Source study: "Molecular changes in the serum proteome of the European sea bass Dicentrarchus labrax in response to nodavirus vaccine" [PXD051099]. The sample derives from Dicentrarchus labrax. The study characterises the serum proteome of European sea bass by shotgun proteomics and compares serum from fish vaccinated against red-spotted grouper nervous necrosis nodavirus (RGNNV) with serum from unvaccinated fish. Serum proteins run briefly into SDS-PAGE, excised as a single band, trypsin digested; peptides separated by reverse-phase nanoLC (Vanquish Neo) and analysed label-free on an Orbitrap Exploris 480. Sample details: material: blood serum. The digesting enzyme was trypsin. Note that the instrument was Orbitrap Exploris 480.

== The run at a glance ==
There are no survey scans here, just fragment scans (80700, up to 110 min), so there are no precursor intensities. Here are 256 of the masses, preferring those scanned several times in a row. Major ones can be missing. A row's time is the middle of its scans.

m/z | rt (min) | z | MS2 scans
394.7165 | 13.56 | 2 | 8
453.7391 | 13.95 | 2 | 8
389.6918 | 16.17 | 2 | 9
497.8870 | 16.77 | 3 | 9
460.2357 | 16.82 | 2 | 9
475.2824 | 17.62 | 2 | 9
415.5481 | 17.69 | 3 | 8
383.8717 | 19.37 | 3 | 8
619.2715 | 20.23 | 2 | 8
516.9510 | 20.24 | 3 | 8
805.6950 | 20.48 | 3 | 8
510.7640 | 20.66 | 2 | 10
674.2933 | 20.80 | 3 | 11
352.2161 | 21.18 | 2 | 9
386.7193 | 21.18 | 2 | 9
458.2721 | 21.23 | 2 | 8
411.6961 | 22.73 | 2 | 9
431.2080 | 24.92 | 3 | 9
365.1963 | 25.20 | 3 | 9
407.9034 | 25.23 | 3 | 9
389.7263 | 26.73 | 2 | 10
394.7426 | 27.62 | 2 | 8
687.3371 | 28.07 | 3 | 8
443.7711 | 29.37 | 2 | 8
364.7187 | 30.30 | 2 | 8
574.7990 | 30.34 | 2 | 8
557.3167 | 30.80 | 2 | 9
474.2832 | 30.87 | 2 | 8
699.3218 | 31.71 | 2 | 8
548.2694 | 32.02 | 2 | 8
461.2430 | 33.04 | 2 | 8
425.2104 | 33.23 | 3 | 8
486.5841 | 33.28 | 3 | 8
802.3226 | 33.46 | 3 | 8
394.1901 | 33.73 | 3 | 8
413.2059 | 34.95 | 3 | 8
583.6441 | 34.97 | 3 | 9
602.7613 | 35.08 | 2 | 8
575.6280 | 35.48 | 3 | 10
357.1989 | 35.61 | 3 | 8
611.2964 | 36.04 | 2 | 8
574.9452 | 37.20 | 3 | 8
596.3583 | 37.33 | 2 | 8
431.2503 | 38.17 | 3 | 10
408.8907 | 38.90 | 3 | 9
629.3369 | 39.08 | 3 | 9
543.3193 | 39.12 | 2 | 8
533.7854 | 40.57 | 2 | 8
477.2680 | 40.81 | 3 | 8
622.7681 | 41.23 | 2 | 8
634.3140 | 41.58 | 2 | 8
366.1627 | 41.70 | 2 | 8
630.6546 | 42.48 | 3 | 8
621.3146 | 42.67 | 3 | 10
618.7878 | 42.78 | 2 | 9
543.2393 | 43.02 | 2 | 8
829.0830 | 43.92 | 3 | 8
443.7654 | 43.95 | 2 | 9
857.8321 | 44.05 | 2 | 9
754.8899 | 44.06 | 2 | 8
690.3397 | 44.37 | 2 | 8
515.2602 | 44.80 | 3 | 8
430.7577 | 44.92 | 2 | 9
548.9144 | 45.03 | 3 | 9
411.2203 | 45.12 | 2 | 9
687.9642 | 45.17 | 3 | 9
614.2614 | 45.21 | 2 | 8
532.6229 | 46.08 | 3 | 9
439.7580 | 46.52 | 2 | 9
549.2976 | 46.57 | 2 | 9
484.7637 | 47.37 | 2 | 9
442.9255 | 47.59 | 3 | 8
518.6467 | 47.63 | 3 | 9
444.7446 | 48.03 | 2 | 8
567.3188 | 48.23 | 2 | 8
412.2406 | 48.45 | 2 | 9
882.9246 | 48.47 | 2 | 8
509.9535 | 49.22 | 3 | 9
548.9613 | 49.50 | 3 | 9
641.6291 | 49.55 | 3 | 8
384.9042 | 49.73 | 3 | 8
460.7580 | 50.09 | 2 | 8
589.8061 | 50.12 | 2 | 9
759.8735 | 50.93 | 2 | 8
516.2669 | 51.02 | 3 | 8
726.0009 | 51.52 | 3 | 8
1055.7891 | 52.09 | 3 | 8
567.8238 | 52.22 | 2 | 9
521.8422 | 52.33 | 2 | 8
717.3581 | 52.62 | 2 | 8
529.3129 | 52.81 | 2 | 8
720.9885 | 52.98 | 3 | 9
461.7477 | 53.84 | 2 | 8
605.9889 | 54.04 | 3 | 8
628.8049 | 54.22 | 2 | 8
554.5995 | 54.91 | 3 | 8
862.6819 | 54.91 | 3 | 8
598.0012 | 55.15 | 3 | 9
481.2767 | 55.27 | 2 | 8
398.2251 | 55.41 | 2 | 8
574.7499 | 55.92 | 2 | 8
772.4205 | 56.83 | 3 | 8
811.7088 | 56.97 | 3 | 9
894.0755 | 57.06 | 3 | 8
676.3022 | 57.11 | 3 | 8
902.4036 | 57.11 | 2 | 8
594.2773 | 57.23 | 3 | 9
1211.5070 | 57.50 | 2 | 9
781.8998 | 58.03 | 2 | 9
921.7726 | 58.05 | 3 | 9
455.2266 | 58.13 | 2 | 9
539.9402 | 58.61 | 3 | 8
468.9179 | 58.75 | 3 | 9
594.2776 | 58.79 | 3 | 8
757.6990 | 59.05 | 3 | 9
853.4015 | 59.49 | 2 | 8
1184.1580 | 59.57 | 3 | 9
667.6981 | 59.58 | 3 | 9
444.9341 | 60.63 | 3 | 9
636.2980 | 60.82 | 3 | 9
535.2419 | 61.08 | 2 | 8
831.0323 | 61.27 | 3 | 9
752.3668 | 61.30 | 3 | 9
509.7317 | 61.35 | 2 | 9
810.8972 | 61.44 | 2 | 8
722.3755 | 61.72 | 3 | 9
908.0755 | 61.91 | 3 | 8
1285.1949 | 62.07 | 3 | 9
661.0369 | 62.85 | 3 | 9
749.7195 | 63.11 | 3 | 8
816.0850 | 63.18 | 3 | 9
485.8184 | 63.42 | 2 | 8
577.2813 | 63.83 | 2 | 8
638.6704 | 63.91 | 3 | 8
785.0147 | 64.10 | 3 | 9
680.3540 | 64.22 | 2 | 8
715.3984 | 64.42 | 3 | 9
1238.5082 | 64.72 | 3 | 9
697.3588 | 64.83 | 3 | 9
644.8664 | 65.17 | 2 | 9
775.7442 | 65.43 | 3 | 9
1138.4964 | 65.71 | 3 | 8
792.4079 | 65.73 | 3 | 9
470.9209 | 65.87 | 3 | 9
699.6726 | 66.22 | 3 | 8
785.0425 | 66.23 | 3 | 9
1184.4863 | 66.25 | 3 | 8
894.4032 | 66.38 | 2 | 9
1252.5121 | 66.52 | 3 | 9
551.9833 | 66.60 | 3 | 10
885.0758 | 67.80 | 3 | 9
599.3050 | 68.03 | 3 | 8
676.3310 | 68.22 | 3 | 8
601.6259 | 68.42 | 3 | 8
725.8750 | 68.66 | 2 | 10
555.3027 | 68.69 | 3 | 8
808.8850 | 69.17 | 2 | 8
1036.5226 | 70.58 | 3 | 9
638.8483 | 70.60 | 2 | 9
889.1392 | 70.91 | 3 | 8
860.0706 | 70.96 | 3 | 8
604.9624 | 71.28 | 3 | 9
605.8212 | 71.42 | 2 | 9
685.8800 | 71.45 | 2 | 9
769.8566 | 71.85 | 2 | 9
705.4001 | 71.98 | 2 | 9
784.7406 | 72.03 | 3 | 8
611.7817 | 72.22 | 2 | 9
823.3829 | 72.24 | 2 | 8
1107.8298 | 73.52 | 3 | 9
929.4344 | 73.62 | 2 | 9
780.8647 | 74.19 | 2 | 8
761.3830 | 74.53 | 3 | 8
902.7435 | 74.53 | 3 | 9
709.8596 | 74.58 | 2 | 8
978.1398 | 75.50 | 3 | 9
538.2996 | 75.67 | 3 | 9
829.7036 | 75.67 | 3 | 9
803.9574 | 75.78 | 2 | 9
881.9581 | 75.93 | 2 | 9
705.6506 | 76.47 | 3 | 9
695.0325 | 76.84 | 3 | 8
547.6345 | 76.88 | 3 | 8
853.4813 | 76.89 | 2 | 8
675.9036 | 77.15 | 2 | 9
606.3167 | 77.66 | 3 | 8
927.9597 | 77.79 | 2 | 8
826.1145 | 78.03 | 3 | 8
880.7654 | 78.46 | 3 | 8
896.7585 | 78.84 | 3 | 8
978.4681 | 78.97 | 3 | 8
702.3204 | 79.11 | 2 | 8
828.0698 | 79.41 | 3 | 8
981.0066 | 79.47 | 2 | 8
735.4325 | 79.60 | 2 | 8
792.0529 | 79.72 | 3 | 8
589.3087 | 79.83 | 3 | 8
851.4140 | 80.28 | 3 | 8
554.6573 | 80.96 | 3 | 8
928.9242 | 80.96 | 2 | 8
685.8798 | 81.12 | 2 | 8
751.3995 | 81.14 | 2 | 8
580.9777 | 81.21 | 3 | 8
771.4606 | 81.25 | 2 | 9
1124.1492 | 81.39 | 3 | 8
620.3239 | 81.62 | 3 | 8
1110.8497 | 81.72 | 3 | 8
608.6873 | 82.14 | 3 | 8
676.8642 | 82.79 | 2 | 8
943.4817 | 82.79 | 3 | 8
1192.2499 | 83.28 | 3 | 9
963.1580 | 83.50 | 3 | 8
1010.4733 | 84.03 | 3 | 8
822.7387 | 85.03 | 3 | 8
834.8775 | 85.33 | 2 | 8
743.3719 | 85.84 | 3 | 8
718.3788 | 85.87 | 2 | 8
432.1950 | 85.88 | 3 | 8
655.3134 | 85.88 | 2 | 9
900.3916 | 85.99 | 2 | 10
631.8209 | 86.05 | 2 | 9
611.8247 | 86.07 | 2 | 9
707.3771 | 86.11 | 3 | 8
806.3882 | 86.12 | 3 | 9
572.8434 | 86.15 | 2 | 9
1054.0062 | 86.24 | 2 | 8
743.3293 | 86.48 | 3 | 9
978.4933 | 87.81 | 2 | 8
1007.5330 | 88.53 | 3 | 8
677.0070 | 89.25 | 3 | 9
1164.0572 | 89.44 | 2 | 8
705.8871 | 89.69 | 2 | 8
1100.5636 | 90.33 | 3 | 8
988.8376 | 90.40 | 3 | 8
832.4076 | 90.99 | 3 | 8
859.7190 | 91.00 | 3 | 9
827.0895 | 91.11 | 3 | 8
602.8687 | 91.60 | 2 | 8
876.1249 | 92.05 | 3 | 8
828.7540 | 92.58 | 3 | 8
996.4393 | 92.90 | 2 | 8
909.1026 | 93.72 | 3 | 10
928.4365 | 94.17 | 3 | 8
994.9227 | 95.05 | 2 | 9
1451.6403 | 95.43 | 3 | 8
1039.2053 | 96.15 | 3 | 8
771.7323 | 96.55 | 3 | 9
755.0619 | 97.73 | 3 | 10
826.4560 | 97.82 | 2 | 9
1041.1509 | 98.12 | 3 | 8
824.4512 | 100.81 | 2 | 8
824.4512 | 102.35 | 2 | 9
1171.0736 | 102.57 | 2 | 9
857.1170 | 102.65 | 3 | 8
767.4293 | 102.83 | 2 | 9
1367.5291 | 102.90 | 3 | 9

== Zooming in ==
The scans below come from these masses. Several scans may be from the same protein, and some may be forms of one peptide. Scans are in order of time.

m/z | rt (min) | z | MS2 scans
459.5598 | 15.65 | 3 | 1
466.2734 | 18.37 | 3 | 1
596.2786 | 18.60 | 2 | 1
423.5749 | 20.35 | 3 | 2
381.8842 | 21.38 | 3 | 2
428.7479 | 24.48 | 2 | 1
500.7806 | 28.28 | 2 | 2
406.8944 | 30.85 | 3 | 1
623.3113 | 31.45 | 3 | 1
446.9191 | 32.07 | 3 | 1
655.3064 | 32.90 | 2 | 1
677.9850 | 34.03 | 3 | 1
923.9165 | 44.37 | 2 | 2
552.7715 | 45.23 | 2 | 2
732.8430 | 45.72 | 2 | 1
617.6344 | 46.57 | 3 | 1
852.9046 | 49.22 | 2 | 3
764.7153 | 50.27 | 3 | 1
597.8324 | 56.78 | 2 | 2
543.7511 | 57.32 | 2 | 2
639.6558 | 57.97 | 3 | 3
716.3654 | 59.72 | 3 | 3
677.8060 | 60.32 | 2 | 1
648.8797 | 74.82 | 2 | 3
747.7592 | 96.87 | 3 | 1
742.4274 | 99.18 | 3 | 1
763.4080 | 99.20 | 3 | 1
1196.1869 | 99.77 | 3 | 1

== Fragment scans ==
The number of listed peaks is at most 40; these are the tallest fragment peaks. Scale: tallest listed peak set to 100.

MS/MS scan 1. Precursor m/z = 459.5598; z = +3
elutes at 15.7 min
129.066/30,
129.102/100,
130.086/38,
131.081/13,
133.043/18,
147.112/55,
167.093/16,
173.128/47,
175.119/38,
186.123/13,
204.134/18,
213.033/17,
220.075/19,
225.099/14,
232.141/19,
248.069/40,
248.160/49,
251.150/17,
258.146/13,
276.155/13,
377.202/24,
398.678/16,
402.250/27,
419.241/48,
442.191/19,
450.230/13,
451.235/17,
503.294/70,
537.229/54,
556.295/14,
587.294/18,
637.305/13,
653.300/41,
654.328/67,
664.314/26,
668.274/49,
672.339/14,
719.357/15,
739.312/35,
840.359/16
Peak assignments:
ion	m/z
y1+	147.11
y2+	276.16
y3+	377.20
y4+	537.23
y5+	668.27
y6+	739.31
y7+	840.36
b2+	186.12
y1-H2O+	129.10
y1-NH3+	130.09
y2-H2O+	258.15
b4-NH3+	419.24
imm C(cam)	133.04
Match: GKHITTAMC(+57.02)TEK (high, 99%)
Source protein: Apolipoprotein Ba (apoba, A0A8C4DSJ0)

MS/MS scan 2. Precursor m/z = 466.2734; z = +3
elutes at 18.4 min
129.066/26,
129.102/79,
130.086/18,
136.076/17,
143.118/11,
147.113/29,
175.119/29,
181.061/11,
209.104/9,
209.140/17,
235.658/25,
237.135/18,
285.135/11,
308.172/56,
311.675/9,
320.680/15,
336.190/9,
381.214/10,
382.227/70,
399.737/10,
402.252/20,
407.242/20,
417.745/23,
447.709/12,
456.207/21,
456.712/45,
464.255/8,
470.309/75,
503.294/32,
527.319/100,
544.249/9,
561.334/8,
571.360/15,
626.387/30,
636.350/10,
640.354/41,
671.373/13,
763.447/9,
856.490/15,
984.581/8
Peak assignments:
ion	m/z
y1+	175.12
y4+	470.31
y4++	235.66
y5+	571.36
y8+	856.49
y9+	984.58
b8++	464.26
Match: KFHKGEVTPVVR (high, 99%)
Source protein: Apolipoprotein Ba (apoba, A0A8C4DSJ0)

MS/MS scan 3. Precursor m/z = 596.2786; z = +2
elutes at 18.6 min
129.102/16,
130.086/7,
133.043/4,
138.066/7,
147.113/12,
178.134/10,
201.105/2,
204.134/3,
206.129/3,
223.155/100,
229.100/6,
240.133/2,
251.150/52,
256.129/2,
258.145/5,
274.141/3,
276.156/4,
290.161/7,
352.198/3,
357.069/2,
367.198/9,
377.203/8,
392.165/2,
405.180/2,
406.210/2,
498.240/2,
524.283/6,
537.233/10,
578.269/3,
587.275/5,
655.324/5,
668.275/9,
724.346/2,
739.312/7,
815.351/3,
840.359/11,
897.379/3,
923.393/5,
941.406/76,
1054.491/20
Relative to scan 1, this peptide measures about 185.11 Da lighter. Shared peaks include that scan's y1+, y2+, y3+, y4+, y5+, y6+ and y7+.
Peak assignments:
ion	m/z
y1+	147.11
y2+	276.16
y3+	377.20
y4+	537.23
y5+	668.28
y6+	739.31
y7+	840.36
y8+	941.41
y9+	1054.49
b2+	251.15
b3+	352.20
b5+	524.28
b6+	655.32
b7+	815.35
y1-H2O+	129.10
y1-NH3+	130.09
y2-H2O+	258.15
y8-H2O+	923.39
a2+	223.16
p-H2O++	587.28
int TTA-H2O	256.13
int TTA	274.14
int TTAM	405.18
imm C(cam)	133.04
Match: HITTAMC(+57.02)TEK (high, 99%)
Source protein: Apolipoprotein Ba (apoba, A0A8C4DSJ0)

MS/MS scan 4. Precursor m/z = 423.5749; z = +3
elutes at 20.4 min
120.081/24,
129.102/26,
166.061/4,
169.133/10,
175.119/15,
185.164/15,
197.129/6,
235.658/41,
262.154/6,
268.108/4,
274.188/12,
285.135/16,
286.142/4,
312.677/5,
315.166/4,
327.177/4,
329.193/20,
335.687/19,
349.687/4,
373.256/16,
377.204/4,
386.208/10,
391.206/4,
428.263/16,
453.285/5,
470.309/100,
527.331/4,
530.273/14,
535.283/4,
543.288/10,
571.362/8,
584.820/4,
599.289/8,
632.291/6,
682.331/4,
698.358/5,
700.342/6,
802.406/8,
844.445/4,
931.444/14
Relative to scan 2, this peptide measures about 128.10 Da lighter. Shared peaks include that scan's y1+, y4+, y4++ and y5+.
Peak assignments:
ion	m/z
y1+	175.12
y2+	274.19
y3+	373.26
y4+	470.31
y4++	235.66
y5+	571.36
b2+	285.14
b5+	599.29
b6+	698.36
b6++	349.69
y4-NH3+	453.29
b7-H2O++	391.21
int PV-CO	169.13
int PV	197.13
int GEV	286.14
int KGE	315.17
imm F	120.08
Match: FHKGEVTPVVR (high, 99%)
Source protein: Apolipoprotein Ba (apoba, A0A8C4DSJ0)
Another precursor seems to contribute: VIKEGTTDVGPR, charge 3, m/z 424.57; its peaks: y3+ 329.19, y4+ 428.26, y5+ 543.29, y8+ 802.41, b8+ 844.45, y9+ 931.44

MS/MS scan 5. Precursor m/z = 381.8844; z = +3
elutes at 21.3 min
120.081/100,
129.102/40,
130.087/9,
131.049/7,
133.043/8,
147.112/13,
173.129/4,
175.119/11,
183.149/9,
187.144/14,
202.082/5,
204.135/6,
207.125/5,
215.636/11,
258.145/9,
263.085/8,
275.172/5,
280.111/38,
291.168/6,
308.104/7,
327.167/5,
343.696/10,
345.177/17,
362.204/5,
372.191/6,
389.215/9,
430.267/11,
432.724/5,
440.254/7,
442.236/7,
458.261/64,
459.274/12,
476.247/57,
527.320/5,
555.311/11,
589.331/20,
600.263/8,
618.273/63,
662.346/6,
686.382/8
Peak assignments:
ion	m/z
y1+	147.11
y2+	275.17
y3+	389.22
y4+	476.25
y5+	589.33
y6+	686.38
y6++	343.70
b3+	345.18
b4+	458.26
b5+	555.31
y1-H2O+	129.10
y1-NH3+	130.09
y2-NH3+	258.15
y3-NH3+	372.19
b3-H2O+	327.17
b4-H2O+	440.25
a4+	430.27
a5+	527.32
Match: KTDIPLSNQK (high, 99%)
Source protein: Apolipoprotein Ba (apoba, A0A8C4DSJ0)

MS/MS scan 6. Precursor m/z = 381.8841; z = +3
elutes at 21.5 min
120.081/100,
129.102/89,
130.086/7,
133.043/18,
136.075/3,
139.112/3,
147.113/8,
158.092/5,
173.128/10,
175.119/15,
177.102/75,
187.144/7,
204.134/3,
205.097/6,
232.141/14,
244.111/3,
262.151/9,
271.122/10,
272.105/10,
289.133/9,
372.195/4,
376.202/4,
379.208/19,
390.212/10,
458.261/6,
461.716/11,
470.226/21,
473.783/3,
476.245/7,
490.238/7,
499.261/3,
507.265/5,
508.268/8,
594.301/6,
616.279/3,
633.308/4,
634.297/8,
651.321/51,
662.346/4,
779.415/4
The same precursor as scan 5 and at about the same time. Shared peaks include that scan's b4+, y1+ and y4+.
Peak assignments:
ion	m/z
y1+	147.11
y4+	476.25
y9++	508.27
b4+	458.26
b9++	499.26
y1-H2O+	129.10
y1-NH3+	130.09
p-NH3+++	376.20
Match: KTDIPLSNQK (fairly high, 90%)
Source protein: Apolipoprotein Ba (apoba, A0A8C4DSJ0)

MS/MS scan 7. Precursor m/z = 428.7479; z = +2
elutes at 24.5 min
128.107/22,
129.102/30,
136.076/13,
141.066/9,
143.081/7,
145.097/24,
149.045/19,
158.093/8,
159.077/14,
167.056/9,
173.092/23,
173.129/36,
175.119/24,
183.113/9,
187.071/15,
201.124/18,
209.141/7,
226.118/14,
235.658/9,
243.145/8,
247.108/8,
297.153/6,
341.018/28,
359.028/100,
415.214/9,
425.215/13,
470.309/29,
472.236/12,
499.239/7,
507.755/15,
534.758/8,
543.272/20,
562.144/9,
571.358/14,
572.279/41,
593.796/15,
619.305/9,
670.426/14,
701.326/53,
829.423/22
Relative to scan 4, this peptide measures about 412.22 Da lighter. Recurring here: scan 4's y1+, y4+, y4++ and y5+. Moved by the same mass: that scan's b5+ to 187.07 (b2+ here).
Peak assignments:
ion	m/z
y1+	175.12
y4+	470.31
y4++	235.66
y5+	571.36
y6+	670.43
b2+	187.07
y1-NH3+	158.09
a2+	159.08
Match: GEVTPVVR (high, 98%)
Source protein: Apolipoprotein Ba (apoba, A0A8C4DSJ0)
Another precursor seems to contribute: VTAANKEFSYR, charge 3, m/z 429.22; its peaks: b2+ 201.12, y3+ 425.22, y4+ 572.28, y5+ 701.33, y6+ 829.42

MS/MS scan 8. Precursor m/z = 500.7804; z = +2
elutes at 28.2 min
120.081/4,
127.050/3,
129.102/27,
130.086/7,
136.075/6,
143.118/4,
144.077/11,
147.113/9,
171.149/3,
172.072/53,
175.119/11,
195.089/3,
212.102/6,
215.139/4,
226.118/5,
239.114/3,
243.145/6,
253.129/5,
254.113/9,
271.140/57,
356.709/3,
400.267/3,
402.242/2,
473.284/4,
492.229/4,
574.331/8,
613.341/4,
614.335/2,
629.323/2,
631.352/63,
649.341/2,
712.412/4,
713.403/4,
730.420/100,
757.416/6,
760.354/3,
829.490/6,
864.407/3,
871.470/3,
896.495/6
Peak assignments:
ion	m/z
y1+	175.12
y3+	402.24
y4+	473.28
y5+	574.33
y6+	631.35
y7+	730.42
y8+	829.49
b2+	172.07
b3+	271.14
y6-H2O+	613.34
y7-H2O+	712.41
y7-H2O++	356.71
b3-H2O+	253.13
b3-NH3+	254.11
a2+	144.08
a3+	243.15
Match: NGVVGTANLR (high, 99%)
Source protein: Apolipoprotein Ba (apoba, A0A8C4DSJ0)

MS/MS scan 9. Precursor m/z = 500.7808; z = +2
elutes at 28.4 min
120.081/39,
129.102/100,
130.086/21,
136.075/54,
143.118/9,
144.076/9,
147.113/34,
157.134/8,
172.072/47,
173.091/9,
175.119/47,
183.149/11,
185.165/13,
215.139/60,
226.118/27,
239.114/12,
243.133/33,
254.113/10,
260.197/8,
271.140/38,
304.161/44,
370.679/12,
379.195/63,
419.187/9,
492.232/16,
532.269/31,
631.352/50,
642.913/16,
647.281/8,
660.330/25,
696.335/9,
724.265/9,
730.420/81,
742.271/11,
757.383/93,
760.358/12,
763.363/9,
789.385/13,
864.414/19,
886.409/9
Same precursor as scan 8 and at about the same time. The peaks in common include that scan's b2+, b3+, y1+, y6+ and y7+.
Peak assignments:
ion	m/z
y1+	175.12
y6+	631.35
y7+	730.42
b2+	172.07
b3+	271.14
b3-NH3+	254.11
b8-NH3+	696.34
a2+	144.08
Match: NGVVGTANLR (fairly high, 90%)
Source protein: Apolipoprotein Ba (apoba, A0A8C4DSJ0)

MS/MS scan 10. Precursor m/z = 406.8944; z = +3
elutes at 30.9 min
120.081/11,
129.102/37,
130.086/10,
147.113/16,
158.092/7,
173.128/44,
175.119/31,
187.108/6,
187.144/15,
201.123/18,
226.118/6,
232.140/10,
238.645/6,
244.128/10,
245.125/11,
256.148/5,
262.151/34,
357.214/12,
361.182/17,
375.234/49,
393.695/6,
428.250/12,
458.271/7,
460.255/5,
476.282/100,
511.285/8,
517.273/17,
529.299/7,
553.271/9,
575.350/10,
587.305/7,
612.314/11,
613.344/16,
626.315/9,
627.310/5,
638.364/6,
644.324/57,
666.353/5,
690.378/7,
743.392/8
Peak assignments:
ion	m/z
y1+	175.12
y2+	262.15
y3+	375.23
y4+	476.28
y4++	238.65
y5+	575.35
y6+	690.38
b2+	244.13
b3+	357.21
b4+	428.25
b5+	529.30
b6+	644.32
b7+	743.39
y1-NH3+	158.09
y2-NH3+	245.13
y4-H2O+	458.27
b2-H2O+	226.12
b5-H2O+	511.29
b5-H2O++	256.15
b6-H2O+	626.32
int VT-CO	173.13
int VT	201.12
Match: KDIATDVTLSR (high, 99%)
Source protein: Apolipoprotein Ba (apoba, A0A8C4DSJ0)

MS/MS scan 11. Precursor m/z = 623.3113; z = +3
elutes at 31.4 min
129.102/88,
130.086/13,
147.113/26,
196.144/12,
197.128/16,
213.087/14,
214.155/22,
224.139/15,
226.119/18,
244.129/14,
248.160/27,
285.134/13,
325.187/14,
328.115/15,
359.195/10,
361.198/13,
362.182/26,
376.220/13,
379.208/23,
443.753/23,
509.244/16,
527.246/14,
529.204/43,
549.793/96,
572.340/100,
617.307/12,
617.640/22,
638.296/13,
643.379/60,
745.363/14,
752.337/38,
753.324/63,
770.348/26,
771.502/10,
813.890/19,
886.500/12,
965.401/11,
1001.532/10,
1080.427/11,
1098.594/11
Peak assignments:
ion	m/z
y1+	147.11
y2+	248.16
y3+	376.22
y5+	572.34
y6+	643.38
y8+	886.50
y8++	443.75
y9+	1001.53
y10++	549.79
y13++	745.36
y14++	813.89
b3+	379.21
b6+	770.35
y1-H2O+	129.10
y1-NH3+	130.09
y3-NH3+	359.20
b2-H2O+	224.14
b3-H2O+	361.20
b3-NH3+	362.18
b5-NH3+	638.30
b6-H2O+	752.34
b6-NH3+	753.32
b8-NH3+	965.40
b9-NH3+	1080.43
a2+	214.16
p-H2O+++	617.31
p-NH3+++	617.64
int PV	197.13
int DP	213.09
int DK	244.13
int HF	285.13
int PVQ	325.19
int DPD	328.12
int PDDKA	527.25
int HFED	529.20
Match: QLHFEDPDDKAPVQTK (high, 99%)
Source protein: Apolipoprotein Ba (apoba, A0A8C4DSJ0)

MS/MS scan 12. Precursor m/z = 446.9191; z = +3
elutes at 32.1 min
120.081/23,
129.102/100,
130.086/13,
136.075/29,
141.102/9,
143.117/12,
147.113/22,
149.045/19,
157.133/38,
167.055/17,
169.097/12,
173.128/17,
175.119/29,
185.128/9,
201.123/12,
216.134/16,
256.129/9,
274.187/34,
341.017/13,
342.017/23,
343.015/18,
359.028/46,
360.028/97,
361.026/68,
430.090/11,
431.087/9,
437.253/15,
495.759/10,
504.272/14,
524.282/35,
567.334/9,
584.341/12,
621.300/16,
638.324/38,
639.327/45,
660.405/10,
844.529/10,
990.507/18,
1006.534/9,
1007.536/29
Peak assignments:
ion	m/z
y1+	147.11
y6+	660.41
y8+	844.53
b2+	185.13
y1-H2O+	129.10
y1-NH3+	130.09
a2+	157.13
imm Y	136.08
Match: AIM(+15.99)YALANTVKK (fairly high, 90%)
Source protein: Apolipoprotein Ba (apoba, A0A8C4DSJ0)
Another precursor seems to contribute: LSKPASLNSYVR, charge 3, m/z 445.59; its peaks: y1+ 175.12, b2+ 201.12, y2+ 274.19, y3+ 437.25, y4+ 524.28, b6+ 584.34, y5+ 638.32, y9+ 1006.53

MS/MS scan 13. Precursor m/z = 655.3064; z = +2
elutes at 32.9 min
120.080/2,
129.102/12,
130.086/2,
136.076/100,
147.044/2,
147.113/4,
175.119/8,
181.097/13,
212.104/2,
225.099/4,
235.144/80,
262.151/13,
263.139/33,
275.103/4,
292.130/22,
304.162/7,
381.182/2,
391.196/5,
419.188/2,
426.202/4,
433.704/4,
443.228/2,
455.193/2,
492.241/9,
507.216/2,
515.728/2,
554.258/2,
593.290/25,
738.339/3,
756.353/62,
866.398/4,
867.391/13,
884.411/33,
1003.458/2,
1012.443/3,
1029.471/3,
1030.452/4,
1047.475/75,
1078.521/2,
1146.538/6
Peak assignments:
ion	m/z
y1+	175.12
y2+	262.15
y3+	391.20
y4+	492.24
y5+	593.29
y6+	756.35
y7+	884.41
y8+	1047.48
y9+	1146.54
b2+	263.14
b3+	426.20
b4+	554.26
y6-H2O+	738.34
y7-H2O+	866.40
y7-NH3+	867.39
y7-H2O++	433.70
y8-H2O+	1029.47
y8-NH3++	515.73
b8-H2O+	1030.45
a2+	235.14
int YQ	292.13
int YQY	455.19
imm Y	136.08
Match: YVYQYTTESR (high, 99%)
Source protein: Apolipoprotein Ba (apoba, A0A8C4DSJ0)

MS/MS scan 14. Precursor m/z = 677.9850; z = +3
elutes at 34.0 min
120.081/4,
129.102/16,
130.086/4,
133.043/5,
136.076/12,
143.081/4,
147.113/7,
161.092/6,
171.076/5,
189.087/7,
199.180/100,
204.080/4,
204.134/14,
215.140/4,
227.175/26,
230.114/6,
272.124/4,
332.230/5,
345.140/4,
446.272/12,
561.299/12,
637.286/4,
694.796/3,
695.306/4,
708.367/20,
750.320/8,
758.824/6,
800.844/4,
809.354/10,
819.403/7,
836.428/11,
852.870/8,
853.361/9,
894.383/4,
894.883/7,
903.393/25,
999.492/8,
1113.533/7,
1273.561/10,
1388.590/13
Peak assignments:
ion	m/z
y1+	147.11
y2+	204.13
y3+	332.23
y4+	446.27
y5+	561.30
y6+	708.37
y7+	836.43
y8+	999.49
y9+	1113.53
y10+	1273.56
y10++	637.29
y11+	1388.59
y11++	694.80
y12++	758.82
y13++	809.35
y14++	852.87
y15++	903.39
b2+	227.18
y1-H2O+	129.10
y1-NH3+	130.09
y7-NH3+	819.40
y12-NH3++	750.32
y13-NH3++	800.84
y15-H2O++	894.38
y15-NH3++	894.88
a2+	199.18
int TS-CO	161.09
int TS-H2O	171.08
int TS	189.09
int IT	215.14
int TQ	230.11
int TQD	345.14
imm F	120.08
imm C(cam)	133.04
imm Y	136.08
Match: LITSTQDC(+57.02)NYQFDNKGK (high, 99%)
Source protein: Apolipoprotein Ba (apoba, A0A8C4DSJ0)

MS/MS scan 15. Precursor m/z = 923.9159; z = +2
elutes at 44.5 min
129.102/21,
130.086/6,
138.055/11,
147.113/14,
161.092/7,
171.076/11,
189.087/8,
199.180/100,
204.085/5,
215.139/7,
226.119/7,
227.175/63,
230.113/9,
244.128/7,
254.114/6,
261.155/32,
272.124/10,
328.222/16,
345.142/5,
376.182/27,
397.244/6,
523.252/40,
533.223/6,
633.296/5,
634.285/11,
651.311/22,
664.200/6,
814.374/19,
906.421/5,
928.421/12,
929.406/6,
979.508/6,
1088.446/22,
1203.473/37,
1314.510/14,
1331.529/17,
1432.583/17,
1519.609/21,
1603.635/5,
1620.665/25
Compared with scan 14, the neutral mass is about 185.12 Da lighter. The peaks in common include that scan's b2+ and y1+. Shifted by that mass: that scan's y4+ to 261.16 (y2+ here), y5+ to 376.18 (y3+ here), y6+ to 523.25 (y4+ here), y7+ to 651.31 (y5+ here), y8+ to 814.37 (y6+ here).
Peak assignments:
ion	m/z
y1+	147.11
y2+	261.16
y3+	376.18
y4+	523.25
y5+	651.31
y6+	814.37
y7+	928.42
y8+	1088.45
y9+	1203.47
y10+	1331.53
y11+	1432.58
y12+	1519.61
y13+	1620.67
b2+	227.18
b3+	328.22
y1-H2O+	129.10
y1-NH3+	130.09
y2-NH3+	244.13
y5-H2O+	633.30
y5-NH3+	634.29
y10-NH3+	1314.51
y13-NH3+	1603.64
b4-H2O+	397.24
a2+	199.18
int TS-CO	161.09
int TS-H2O	171.08
int TS	189.09
int IT	215.14
int TQ	230.11
int TQD	345.14
Match: LITSTQDC(+57.02)NYQFDNK (high, 99%)
Source protein: Apolipoprotein Ba (apoba, A0A8C4DSJ0)

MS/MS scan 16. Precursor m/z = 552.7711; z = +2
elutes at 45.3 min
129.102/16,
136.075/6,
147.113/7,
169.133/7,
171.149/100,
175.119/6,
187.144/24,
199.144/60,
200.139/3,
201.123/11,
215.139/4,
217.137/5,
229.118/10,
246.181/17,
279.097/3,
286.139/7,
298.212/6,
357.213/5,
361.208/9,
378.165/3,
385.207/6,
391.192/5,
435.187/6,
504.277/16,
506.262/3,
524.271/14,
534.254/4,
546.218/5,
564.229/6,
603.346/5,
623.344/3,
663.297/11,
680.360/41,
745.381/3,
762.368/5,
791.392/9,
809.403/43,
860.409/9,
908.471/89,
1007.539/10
Peak assignments:
ion	m/z
y1+	175.12
y6+	745.38
y7+	860.41
a2+	217.14
Match: LMDINDEVR (fairly high, 90%)
Source protein: Apolipoprotein Ba (apoba, A0A8C4DSJ0)

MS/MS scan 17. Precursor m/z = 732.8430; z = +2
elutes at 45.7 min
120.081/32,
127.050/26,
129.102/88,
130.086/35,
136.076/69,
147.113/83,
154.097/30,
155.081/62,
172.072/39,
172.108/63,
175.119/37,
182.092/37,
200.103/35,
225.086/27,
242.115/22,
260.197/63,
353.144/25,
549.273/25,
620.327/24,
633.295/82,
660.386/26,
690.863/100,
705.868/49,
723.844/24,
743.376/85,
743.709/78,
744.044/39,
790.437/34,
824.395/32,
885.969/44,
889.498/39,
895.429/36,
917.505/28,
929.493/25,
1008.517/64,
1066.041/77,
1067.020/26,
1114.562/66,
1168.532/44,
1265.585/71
Peak assignments:
ion	m/z
y1+	147.11
y5+	549.27
y7+	824.40
y8+	895.43
y11+	1168.53
y12+	1265.59
y12++	633.30
b2+	200.10
y1-H2O+	129.10
y1-NH3+	130.09
b2-H2O+	182.09
a2+	172.11
p-H2O++	723.84
int PGS	242.12
imm F	120.08
Match: QAPGSEAFQAAMEK (fairly high, 90%)
Source protein: Apolipoprotein Ba (apoba, A0A8C4DSJ0)

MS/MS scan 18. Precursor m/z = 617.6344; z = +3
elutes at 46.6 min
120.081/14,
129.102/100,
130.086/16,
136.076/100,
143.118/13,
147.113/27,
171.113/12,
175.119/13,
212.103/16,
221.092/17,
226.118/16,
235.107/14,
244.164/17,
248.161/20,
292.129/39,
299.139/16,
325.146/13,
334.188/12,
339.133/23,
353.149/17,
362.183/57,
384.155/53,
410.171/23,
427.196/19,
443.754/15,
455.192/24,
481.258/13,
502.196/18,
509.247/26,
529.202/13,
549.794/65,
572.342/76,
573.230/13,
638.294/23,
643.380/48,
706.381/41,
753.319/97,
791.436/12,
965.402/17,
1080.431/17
Against scan 11, the neutral mass is about 17.03 Da lighter. Shared peaks include scan 11's y1+, y2+, y5+, y6+, y8++ and y10++. Moved by the same mass: scan 11's b3+ to 362.18, b6+ to 753.32.
Peak assignments:
ion	m/z
y1+	147.11
y2+	248.16
y5+	572.34
y6+	643.38
y8++	443.75
y10++	549.79
b3+	362.18
b4+	509.25
b5+	638.29
b6+	753.32
b8+	965.40
b9+	1080.43
y1-H2O+	129.10
y1-NH3+	130.09
a3+	334.19
a4+	481.26
int HFED	529.20
imm F	120.08
Match: (-17.03)-QLHFEDPDDKAPVQTK (high, 99%)
Source protein: Apolipoprotein Ba (apoba, A0A8C4DSJ0)

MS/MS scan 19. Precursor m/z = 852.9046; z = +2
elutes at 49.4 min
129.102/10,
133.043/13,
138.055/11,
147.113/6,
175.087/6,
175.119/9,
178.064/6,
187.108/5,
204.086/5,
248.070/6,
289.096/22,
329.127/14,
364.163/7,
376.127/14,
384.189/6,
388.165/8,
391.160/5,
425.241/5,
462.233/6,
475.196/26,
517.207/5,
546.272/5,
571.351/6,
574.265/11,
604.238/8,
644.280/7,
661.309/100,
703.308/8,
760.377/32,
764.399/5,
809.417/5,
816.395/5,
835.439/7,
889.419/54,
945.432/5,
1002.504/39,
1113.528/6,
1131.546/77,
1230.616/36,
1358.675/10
Peak assignments:
ion	m/z
y1+	175.12
y5+	661.31
y6+	760.38
y7+	889.42
y8+	1002.50
y9+	1131.55
y10+	1230.62
y11+	1358.68
b2+	187.11
b4+	475.20
b5+	574.27
b6+	703.31
b7+	816.40
b8+	945.43
y5-NH3+	644.28
y9-H2O+	1113.53
b3-H2O+	329.13
a5+	546.27
int SC(+57.02)	248.07
int C(+57.02)Q	289.10
int SC(+57.02)Q	376.13
int C(+57.02)QV	388.17
int C(+57.02)QVE	517.21
imm C(cam)	133.04
Match: VSC(+57.02)QVEIEVPQTC(+57.02)R (high, 99%)
Source protein: Apolipoprotein Ba (apoba, A0A8C4DSJ0)

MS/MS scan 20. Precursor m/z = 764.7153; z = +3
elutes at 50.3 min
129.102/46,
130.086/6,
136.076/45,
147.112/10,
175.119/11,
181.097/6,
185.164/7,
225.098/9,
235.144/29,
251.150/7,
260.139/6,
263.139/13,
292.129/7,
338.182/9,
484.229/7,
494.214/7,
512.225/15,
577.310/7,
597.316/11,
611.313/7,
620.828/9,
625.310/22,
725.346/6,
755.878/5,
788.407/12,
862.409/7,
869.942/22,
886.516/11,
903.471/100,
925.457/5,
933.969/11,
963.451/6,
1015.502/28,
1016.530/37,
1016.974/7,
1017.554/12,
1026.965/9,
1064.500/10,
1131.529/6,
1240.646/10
Peak assignments:
ion	m/z
y1+	175.12
y9+	886.52
y15++	788.41
y16++	869.94
y17++	933.97
y18++	1015.50
b2+	263.14
y17-NH3++	925.46
a2+	235.14
imm Y	136.08
Match: YVYQYTTESRN(+0.98)GVVGTANLR (medium, 80%) / none of these (very low, 20%)
Source protein: Apolipoprotein Ba (apoba, A0A8C4DSJ0), if the peptide is right

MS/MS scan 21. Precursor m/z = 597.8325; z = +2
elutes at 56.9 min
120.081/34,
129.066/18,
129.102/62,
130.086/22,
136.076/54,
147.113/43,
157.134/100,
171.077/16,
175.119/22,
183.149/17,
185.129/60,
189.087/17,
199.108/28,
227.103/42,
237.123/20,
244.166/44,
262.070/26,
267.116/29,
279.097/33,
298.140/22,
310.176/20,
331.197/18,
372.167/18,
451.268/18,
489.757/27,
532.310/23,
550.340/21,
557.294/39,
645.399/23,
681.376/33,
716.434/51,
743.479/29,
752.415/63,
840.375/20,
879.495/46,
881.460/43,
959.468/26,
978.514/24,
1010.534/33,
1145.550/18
Peak assignments:
ion	m/z
y1+	147.11
y5+	532.31
y6+	645.40
y7+	716.43
y8+	879.50
y9+	1010.53
b2+	185.13
y1-H2O+	129.10
y1-NH3+	130.09
a2+	157.13
imm Y	136.08
Match: AIMYALANTVK (high, 99%)
Source protein: Apolipoprotein Ba (apoba, A0A8C4DSJ0)

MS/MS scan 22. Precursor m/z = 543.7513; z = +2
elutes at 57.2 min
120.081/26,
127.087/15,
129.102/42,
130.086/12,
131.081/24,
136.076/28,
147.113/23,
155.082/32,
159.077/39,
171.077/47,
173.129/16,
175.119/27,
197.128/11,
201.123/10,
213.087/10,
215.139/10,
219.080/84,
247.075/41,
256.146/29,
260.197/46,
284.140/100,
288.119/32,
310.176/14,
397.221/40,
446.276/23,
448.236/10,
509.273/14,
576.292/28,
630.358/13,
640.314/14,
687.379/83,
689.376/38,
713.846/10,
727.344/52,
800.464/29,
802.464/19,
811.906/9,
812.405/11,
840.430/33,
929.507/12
Peak assignments:
ion	m/z
y1+	147.11
y2+	310.18
y4+	509.27
y5+	640.31
y6+	727.34
y7+	840.43
b2+	247.08
y1-H2O+	129.10
y1-NH3+	130.09
a2+	219.08
imm Y	136.08
Match: DMLSMAQYK (high, 99%)
Source protein: Apolipoprotein Ba (apoba, A0A8C4DSJ0)
Another precursor seems to contribute: SAEIGAEALAR, charge 2, m/z 544.29; its peaks: b2+ 159.08, y1+ 175.12, b3+ 288.12, y6+ 630.36, y7+ 687.38, y8+ 800.46, y9+ 929.51

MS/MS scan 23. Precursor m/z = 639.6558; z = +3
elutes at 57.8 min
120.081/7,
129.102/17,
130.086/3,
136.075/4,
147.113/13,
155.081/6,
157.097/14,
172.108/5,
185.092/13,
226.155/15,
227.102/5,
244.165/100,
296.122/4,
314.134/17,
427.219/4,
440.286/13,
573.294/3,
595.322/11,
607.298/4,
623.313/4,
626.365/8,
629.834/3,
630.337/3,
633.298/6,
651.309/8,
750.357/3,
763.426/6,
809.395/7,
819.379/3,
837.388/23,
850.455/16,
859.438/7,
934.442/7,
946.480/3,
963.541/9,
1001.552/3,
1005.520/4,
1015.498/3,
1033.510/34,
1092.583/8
Against scan 17, the neutral mass is about 452.27 Da heavier. Shared peaks include that scan's y1+. Shifted by that mass, divided by the ion's charge: scan 17's y5+ to 1001.55 (y9+ here), y12++ to 859.44 (y16++ here).
Peak assignments:
ion	m/z
y1+	147.11
y9+	1001.55
y16++	859.44
y16+++	573.29
y1-H2O+	129.10
y1-NH3+	130.09
y11-H2O++	629.83
y11-NH3++	630.34
a2+	172.11
imm F	120.08
Match: QAPGSEAFQAAMEKNPLK (low, 55%) / QAPGSEAFQAAMEKNLPK (very low, 5%) / none of these (low, 40%)
Two adjacent residues could be the other way round.
Source protein: Apolipoprotein Ba (apoba, A0A8C4DSJ0), if the peptide is right

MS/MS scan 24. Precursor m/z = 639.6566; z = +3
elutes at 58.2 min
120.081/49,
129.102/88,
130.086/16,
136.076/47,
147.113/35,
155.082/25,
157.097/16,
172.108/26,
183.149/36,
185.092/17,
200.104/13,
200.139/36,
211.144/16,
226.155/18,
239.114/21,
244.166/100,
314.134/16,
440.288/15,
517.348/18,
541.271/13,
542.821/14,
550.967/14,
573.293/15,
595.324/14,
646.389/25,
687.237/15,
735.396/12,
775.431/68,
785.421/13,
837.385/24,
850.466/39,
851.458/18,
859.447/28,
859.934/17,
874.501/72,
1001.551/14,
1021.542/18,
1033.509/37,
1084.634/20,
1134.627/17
Compared with scan 17, this peptide measures about 452.28 Da heavier. Shared peaks include that scan's b2+ and y1+. Moved by the same mass, divided by the ion's charge: scan 17's y5+ to 1001.55 (y9+ here), y12++ to 859.45 (y16++ here).
Peak assignments:
ion	m/z
y1+	147.11
y9+	1001.55
y16++	859.45
y16+++	573.29
b2+	200.10
y1-H2O+	129.10
y1-NH3+	130.09
a2+	172.11
imm F	120.08
Match: QAPGSEAFQAAMEKNPLK (low, 55%) / none of these (low, 45%)
Source protein: Apolipoprotein Ba (apoba, A0A8C4DSJ0), if the peptide is right

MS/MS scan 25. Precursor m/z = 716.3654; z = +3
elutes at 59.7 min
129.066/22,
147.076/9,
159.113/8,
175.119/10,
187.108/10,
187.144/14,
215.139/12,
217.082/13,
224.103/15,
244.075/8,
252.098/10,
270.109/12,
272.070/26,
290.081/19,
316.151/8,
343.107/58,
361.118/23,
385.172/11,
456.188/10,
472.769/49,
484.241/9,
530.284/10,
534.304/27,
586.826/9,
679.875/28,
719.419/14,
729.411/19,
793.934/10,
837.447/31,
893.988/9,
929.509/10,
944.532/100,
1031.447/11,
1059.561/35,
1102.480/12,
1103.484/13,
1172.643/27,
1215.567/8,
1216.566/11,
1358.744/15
Peak assignments:
ion	m/z
y1+	175.12
y4+	534.30
y6+	719.42
y8+	944.53
y8++	472.77
y9+	1059.56
y9++	530.28
y10+	1172.64
y10++	586.83
y12+	1358.74
y12++	679.88
y13++	729.41
y14++	793.93
y15++	837.45
y16++	893.99
y17++	929.51
b2+	290.08
b3+	361.12
b2-H2O+	272.07
b3-H2O+	343.11
b4-H2O+	456.19
int VS-CO	159.11
int VS	187.11
int SE	217.08
int SEV	316.15
Match: EC(+57.02)ALSEVSVIDPQGKPVYR (high, 99%)
Source protein: Apolipoprotein Ba (apoba, A0A8C4DSJ0)

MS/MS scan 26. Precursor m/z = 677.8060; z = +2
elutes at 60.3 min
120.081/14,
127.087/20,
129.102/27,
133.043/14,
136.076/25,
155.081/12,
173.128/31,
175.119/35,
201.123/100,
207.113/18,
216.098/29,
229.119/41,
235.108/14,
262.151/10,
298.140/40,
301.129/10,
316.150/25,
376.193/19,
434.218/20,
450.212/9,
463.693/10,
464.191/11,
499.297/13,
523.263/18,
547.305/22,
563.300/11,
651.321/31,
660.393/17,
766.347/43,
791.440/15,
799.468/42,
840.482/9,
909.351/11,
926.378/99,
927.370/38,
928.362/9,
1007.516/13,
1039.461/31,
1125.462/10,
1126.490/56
Peak assignments:
ion	m/z
y1+	175.12
y2+	262.15
y3+	376.19
y4+	523.26
y5+	651.32
y6+	766.35
y7+	926.38
y7++	463.69
y8+	1039.46
y9+	1126.49
b2+	229.12
b3+	316.15
y7-NH3+	909.35
b3-H2O+	298.14
a2+	201.12
imm F	120.08
imm C(cam)	133.04
y7++ 13C	464.19
Match: DLSLC(+57.02)DQFNSR (high, 99%)
Source protein: Apolipoprotein Ba (apoba, A0A8C4DSJ0)

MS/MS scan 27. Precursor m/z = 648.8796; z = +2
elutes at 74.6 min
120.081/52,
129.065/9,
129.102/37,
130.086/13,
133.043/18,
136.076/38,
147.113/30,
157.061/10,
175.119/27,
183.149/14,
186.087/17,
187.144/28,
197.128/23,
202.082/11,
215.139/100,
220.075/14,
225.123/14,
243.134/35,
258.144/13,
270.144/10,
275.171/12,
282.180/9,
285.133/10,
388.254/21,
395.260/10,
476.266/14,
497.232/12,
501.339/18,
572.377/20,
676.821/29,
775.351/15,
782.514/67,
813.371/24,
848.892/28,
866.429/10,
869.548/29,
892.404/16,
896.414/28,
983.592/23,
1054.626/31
Peak assignments:
ion	m/z
y1+	147.11
y2+	275.17
y3+	388.25
y4+	501.34
y5+	572.38
y7+	782.51
y8+	869.55
y9+	983.59
y10+	1054.63
b2+	243.13
y1-H2O+	129.10
y1-NH3+	130.09
y2-NH3+	258.14
b2-H2O+	225.12
b5-H2O+	497.23
a2+	215.14
int AN	186.09
int NS	202.08
int PLA	282.18
Match: ELANSPLALLQK (high, 99%)
Source protein: Apolipoprotein Ba (apoba, A0A8C4DSJ0)

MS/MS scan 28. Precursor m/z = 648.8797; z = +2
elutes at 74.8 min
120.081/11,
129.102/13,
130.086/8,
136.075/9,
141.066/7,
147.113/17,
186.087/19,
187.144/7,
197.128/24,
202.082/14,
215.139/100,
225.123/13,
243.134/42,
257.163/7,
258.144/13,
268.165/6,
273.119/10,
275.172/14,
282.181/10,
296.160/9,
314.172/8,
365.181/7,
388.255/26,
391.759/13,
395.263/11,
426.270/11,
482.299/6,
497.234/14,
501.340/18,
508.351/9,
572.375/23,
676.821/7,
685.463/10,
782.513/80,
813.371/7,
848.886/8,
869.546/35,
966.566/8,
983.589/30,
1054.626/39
Same precursor as scan 27 and at about the same time. Recurring here: that scan's y2+, y3+, y4+, y5+, y7+, y8+, y9+ and y10+.
Peak assignments:
ion	m/z
y1+	147.11
y2+	275.17
y3+	388.26
y4+	501.34
y5+	572.38
y6+	685.46
y7+	782.51
y7++	391.76
y8+	869.55
y9+	983.59
y10+	1054.63
b2+	243.13
b3+	314.17
y1-H2O+	129.10
y1-NH3+	130.09
y2-H2O+	257.16
y2-NH3+	258.14
y8-H2O++	426.27
y9-NH3+	966.57
b2-H2O+	225.12
b3-H2O+	296.16
b5-H2O+	497.23
a2+	215.14
int AN	186.09
int NS	202.08
int ANS	273.12
int PLA	282.18
int PLAL	395.26
int PLALL	508.35
Match: ELANSPLALLQK (high, 99%)
Source protein: Apolipoprotein Ba (apoba, A0A8C4DSJ0)

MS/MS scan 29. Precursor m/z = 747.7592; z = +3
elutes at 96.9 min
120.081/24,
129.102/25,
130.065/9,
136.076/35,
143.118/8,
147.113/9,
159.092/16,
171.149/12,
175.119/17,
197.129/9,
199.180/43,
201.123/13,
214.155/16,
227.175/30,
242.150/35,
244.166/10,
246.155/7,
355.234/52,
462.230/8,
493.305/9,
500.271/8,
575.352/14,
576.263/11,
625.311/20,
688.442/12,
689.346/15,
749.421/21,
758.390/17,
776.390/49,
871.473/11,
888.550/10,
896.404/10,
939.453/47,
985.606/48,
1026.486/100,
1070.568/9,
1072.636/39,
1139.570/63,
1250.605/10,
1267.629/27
Peak assignments:
ion	m/z
y1+	175.12
y5+	575.35
y6+	688.44
y8+	888.55
y9+	985.61
y9++	493.31
y10+	1072.64
b4+	355.23
b8+	758.39
b9+	871.47
b11+	1070.57
a2+	171.15
Match: VVGVM(+15.99)GQAIQAVSPSLISSILR (fairly high, 90%)
Source protein: Apolipoprotein Ba (apoba, A0A8C4DSJ0)
Another precursor seems to contribute: ILQLSYSLNSEAR, charge 2, m/z 747.40; its peaks: b2+ 227.18, y2+ 246.16, y4+ 462.23, y7+ 776.39, y8+ 939.45, y9+ 1026.49, y10+ 1139.57, y11+ 1267.63

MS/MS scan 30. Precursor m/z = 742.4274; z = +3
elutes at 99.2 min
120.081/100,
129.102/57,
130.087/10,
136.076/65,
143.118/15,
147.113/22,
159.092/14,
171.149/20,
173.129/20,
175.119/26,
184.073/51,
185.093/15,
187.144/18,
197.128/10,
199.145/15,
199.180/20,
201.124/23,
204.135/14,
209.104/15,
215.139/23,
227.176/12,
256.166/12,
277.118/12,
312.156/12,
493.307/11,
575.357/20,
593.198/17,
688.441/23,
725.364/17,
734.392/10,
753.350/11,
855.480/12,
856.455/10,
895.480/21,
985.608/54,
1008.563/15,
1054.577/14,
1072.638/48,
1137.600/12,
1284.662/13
Relative to scan 29, the neutral mass is about 16.00 Da lighter. Shared peaks include scan 29's y1+, y5+, y6+, y9+, y9++ and y10+. Shifted by that mass: that scan's b9+ to 855.48, b11+ to 1054.58.
Peak assignments:
ion	m/z
y1+	175.12
y5+	575.36
y6+	688.44
y9+	985.61
y9++	493.31
y10+	1072.64
b2+	199.15
b3+	256.17
b9+	855.48
b11+	1054.58
b8-NH3+	725.36
a2+	171.15
Match: VVGVMGQAIQAVSPSLISSILR (fairly high, 90%)
Source protein: Apolipoprotein Ba (apoba, A0A8C4DSJ0)

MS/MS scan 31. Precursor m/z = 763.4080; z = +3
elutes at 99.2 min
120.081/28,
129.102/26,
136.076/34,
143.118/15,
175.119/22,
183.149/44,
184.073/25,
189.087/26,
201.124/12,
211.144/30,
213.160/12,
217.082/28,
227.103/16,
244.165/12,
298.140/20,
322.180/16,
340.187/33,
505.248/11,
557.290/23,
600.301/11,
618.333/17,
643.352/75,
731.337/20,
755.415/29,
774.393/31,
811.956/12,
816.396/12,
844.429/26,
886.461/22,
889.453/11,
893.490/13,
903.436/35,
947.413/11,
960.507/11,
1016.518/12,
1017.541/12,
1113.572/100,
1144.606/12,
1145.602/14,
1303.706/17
Peak assignments:
ion	m/z
y1+	175.12
y8+	889.45
b2+	217.08
b11+	1144.61
b3-H2O+	298.14
a2+	189.09
b11+ 13C	1145.60
Match: DTVLSTLSDLVALAGTDQGQKR (low, 60%) / none of these (low, 40%)
Source protein: Apolipoprotein Ba (apoba, A0A8C4DSJ0), if the peptide is right

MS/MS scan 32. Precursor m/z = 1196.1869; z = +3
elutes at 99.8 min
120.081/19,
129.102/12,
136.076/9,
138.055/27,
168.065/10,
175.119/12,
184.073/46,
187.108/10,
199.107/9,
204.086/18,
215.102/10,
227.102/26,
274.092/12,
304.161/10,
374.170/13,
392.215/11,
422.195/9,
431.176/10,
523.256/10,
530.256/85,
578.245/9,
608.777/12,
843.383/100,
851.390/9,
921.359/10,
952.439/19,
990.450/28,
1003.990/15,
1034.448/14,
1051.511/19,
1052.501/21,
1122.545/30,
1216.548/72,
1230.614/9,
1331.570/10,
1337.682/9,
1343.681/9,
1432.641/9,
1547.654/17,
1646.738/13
Peak assignments:
ion	m/z
y1+	175.12
y2+	304.16
y4+	530.26
y7+	843.38
y7++	422.20
y8+	990.45
y10+	1216.55
y10++	608.78
y11+	1331.57
y13+	1547.65
b2+	215.10
b4+	431.18
b5+	578.25
b8-H2O+	921.36
b9-H2O+	1034.45
a2+	187.11
int PT	199.11
int PE	227.10
int PEF	374.17
imm F	120.08
Match: DVSEFMETLLNDC(+57.02)SGEIVDTDPEFPTDPEER (fairly high, 90%)
Source protein: Apolipoprotein Ba (apoba, A0A8C4DSJ0)

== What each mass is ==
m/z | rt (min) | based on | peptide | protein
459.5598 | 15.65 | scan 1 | GKHITTAMC(+57.02)TEK | apoba
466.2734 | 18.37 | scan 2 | KFHKGEVTPVVR | apoba
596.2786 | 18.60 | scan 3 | HITTAMC(+57.02)TEK | apoba
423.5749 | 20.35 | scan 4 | FHKGEVTPVVR | apoba
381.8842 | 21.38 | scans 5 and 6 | KTDIPLSNQK | apoba
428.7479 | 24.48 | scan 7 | GEVTPVVR | apoba
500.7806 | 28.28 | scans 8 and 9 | NGVVGTANLR | apoba
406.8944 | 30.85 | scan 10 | KDIATDVTLSR | apoba
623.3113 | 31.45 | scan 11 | QLHFEDPDDKAPVQTK | apoba
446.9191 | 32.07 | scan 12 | AIM(+15.99)YALANTVKK | apoba
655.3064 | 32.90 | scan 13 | YVYQYTTESR | apoba
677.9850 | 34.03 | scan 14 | LITSTQDC(+57.02)NYQFDNKGK | apoba
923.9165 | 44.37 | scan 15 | LITSTQDC(+57.02)NYQFDNK | apoba
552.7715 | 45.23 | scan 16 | LMDINDEVR | apoba
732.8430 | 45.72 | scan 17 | QAPGSEAFQAAMEK | apoba
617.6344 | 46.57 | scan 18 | (-17.03)-QLHFEDPDDKAPVQTK | apoba
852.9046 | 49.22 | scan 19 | VSC(+57.02)QVEIEVPQTC(+57.02)R | apoba
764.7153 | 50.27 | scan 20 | YVYQYTTESRN(+0.98)GVVGTANLR (uncertain) | apoba, if the peptide is right
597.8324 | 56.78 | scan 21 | AIMYALANTVK | apoba
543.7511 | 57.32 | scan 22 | DMLSMAQYK | apoba
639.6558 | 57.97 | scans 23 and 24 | QAPGSEAFQAAMEKNPLK (uncertain) | apoba, if the peptide is right
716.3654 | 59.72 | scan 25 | EC(+57.02)ALSEVSVIDPQGKPVYR | apoba
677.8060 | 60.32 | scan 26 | DLSLC(+57.02)DQFNSR | apoba
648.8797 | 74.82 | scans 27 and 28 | ELANSPLALLQK | apoba
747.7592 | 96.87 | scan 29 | VVGVM(+15.99)GQAIQAVSPSLISSILR | apoba
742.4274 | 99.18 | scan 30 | VVGVMGQAIQAVSPSLISSILR | apoba
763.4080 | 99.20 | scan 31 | DTVLSTLSDLVALAGTDQGQKR (uncertain) | apoba, if the peptide is right
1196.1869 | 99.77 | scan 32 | DVSEFMETLLNDC(+57.02)SGEIVDTDPEFPTDPEER | apoba

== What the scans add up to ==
- Scans 1, 2, 3, 4, 5, 6, 7, 8, 9, 10, 11, 12, 13, 14, 15, 16, 17, 18, 19, 21, 22, 25, 26, 27, 28, 29, 30 and 32: 23 peptides of Apolipoprotein Ba (apoba, A0A8C4DSJ0). These scans cover residues 41-60, 65-78, 85-117, 183-216, 224-250, 293-308, 414-422, 426-479, 486-507, 511-520 and 528-536 of its 4412 residues. Scans 20, 23, 24 and 31 may belong here too.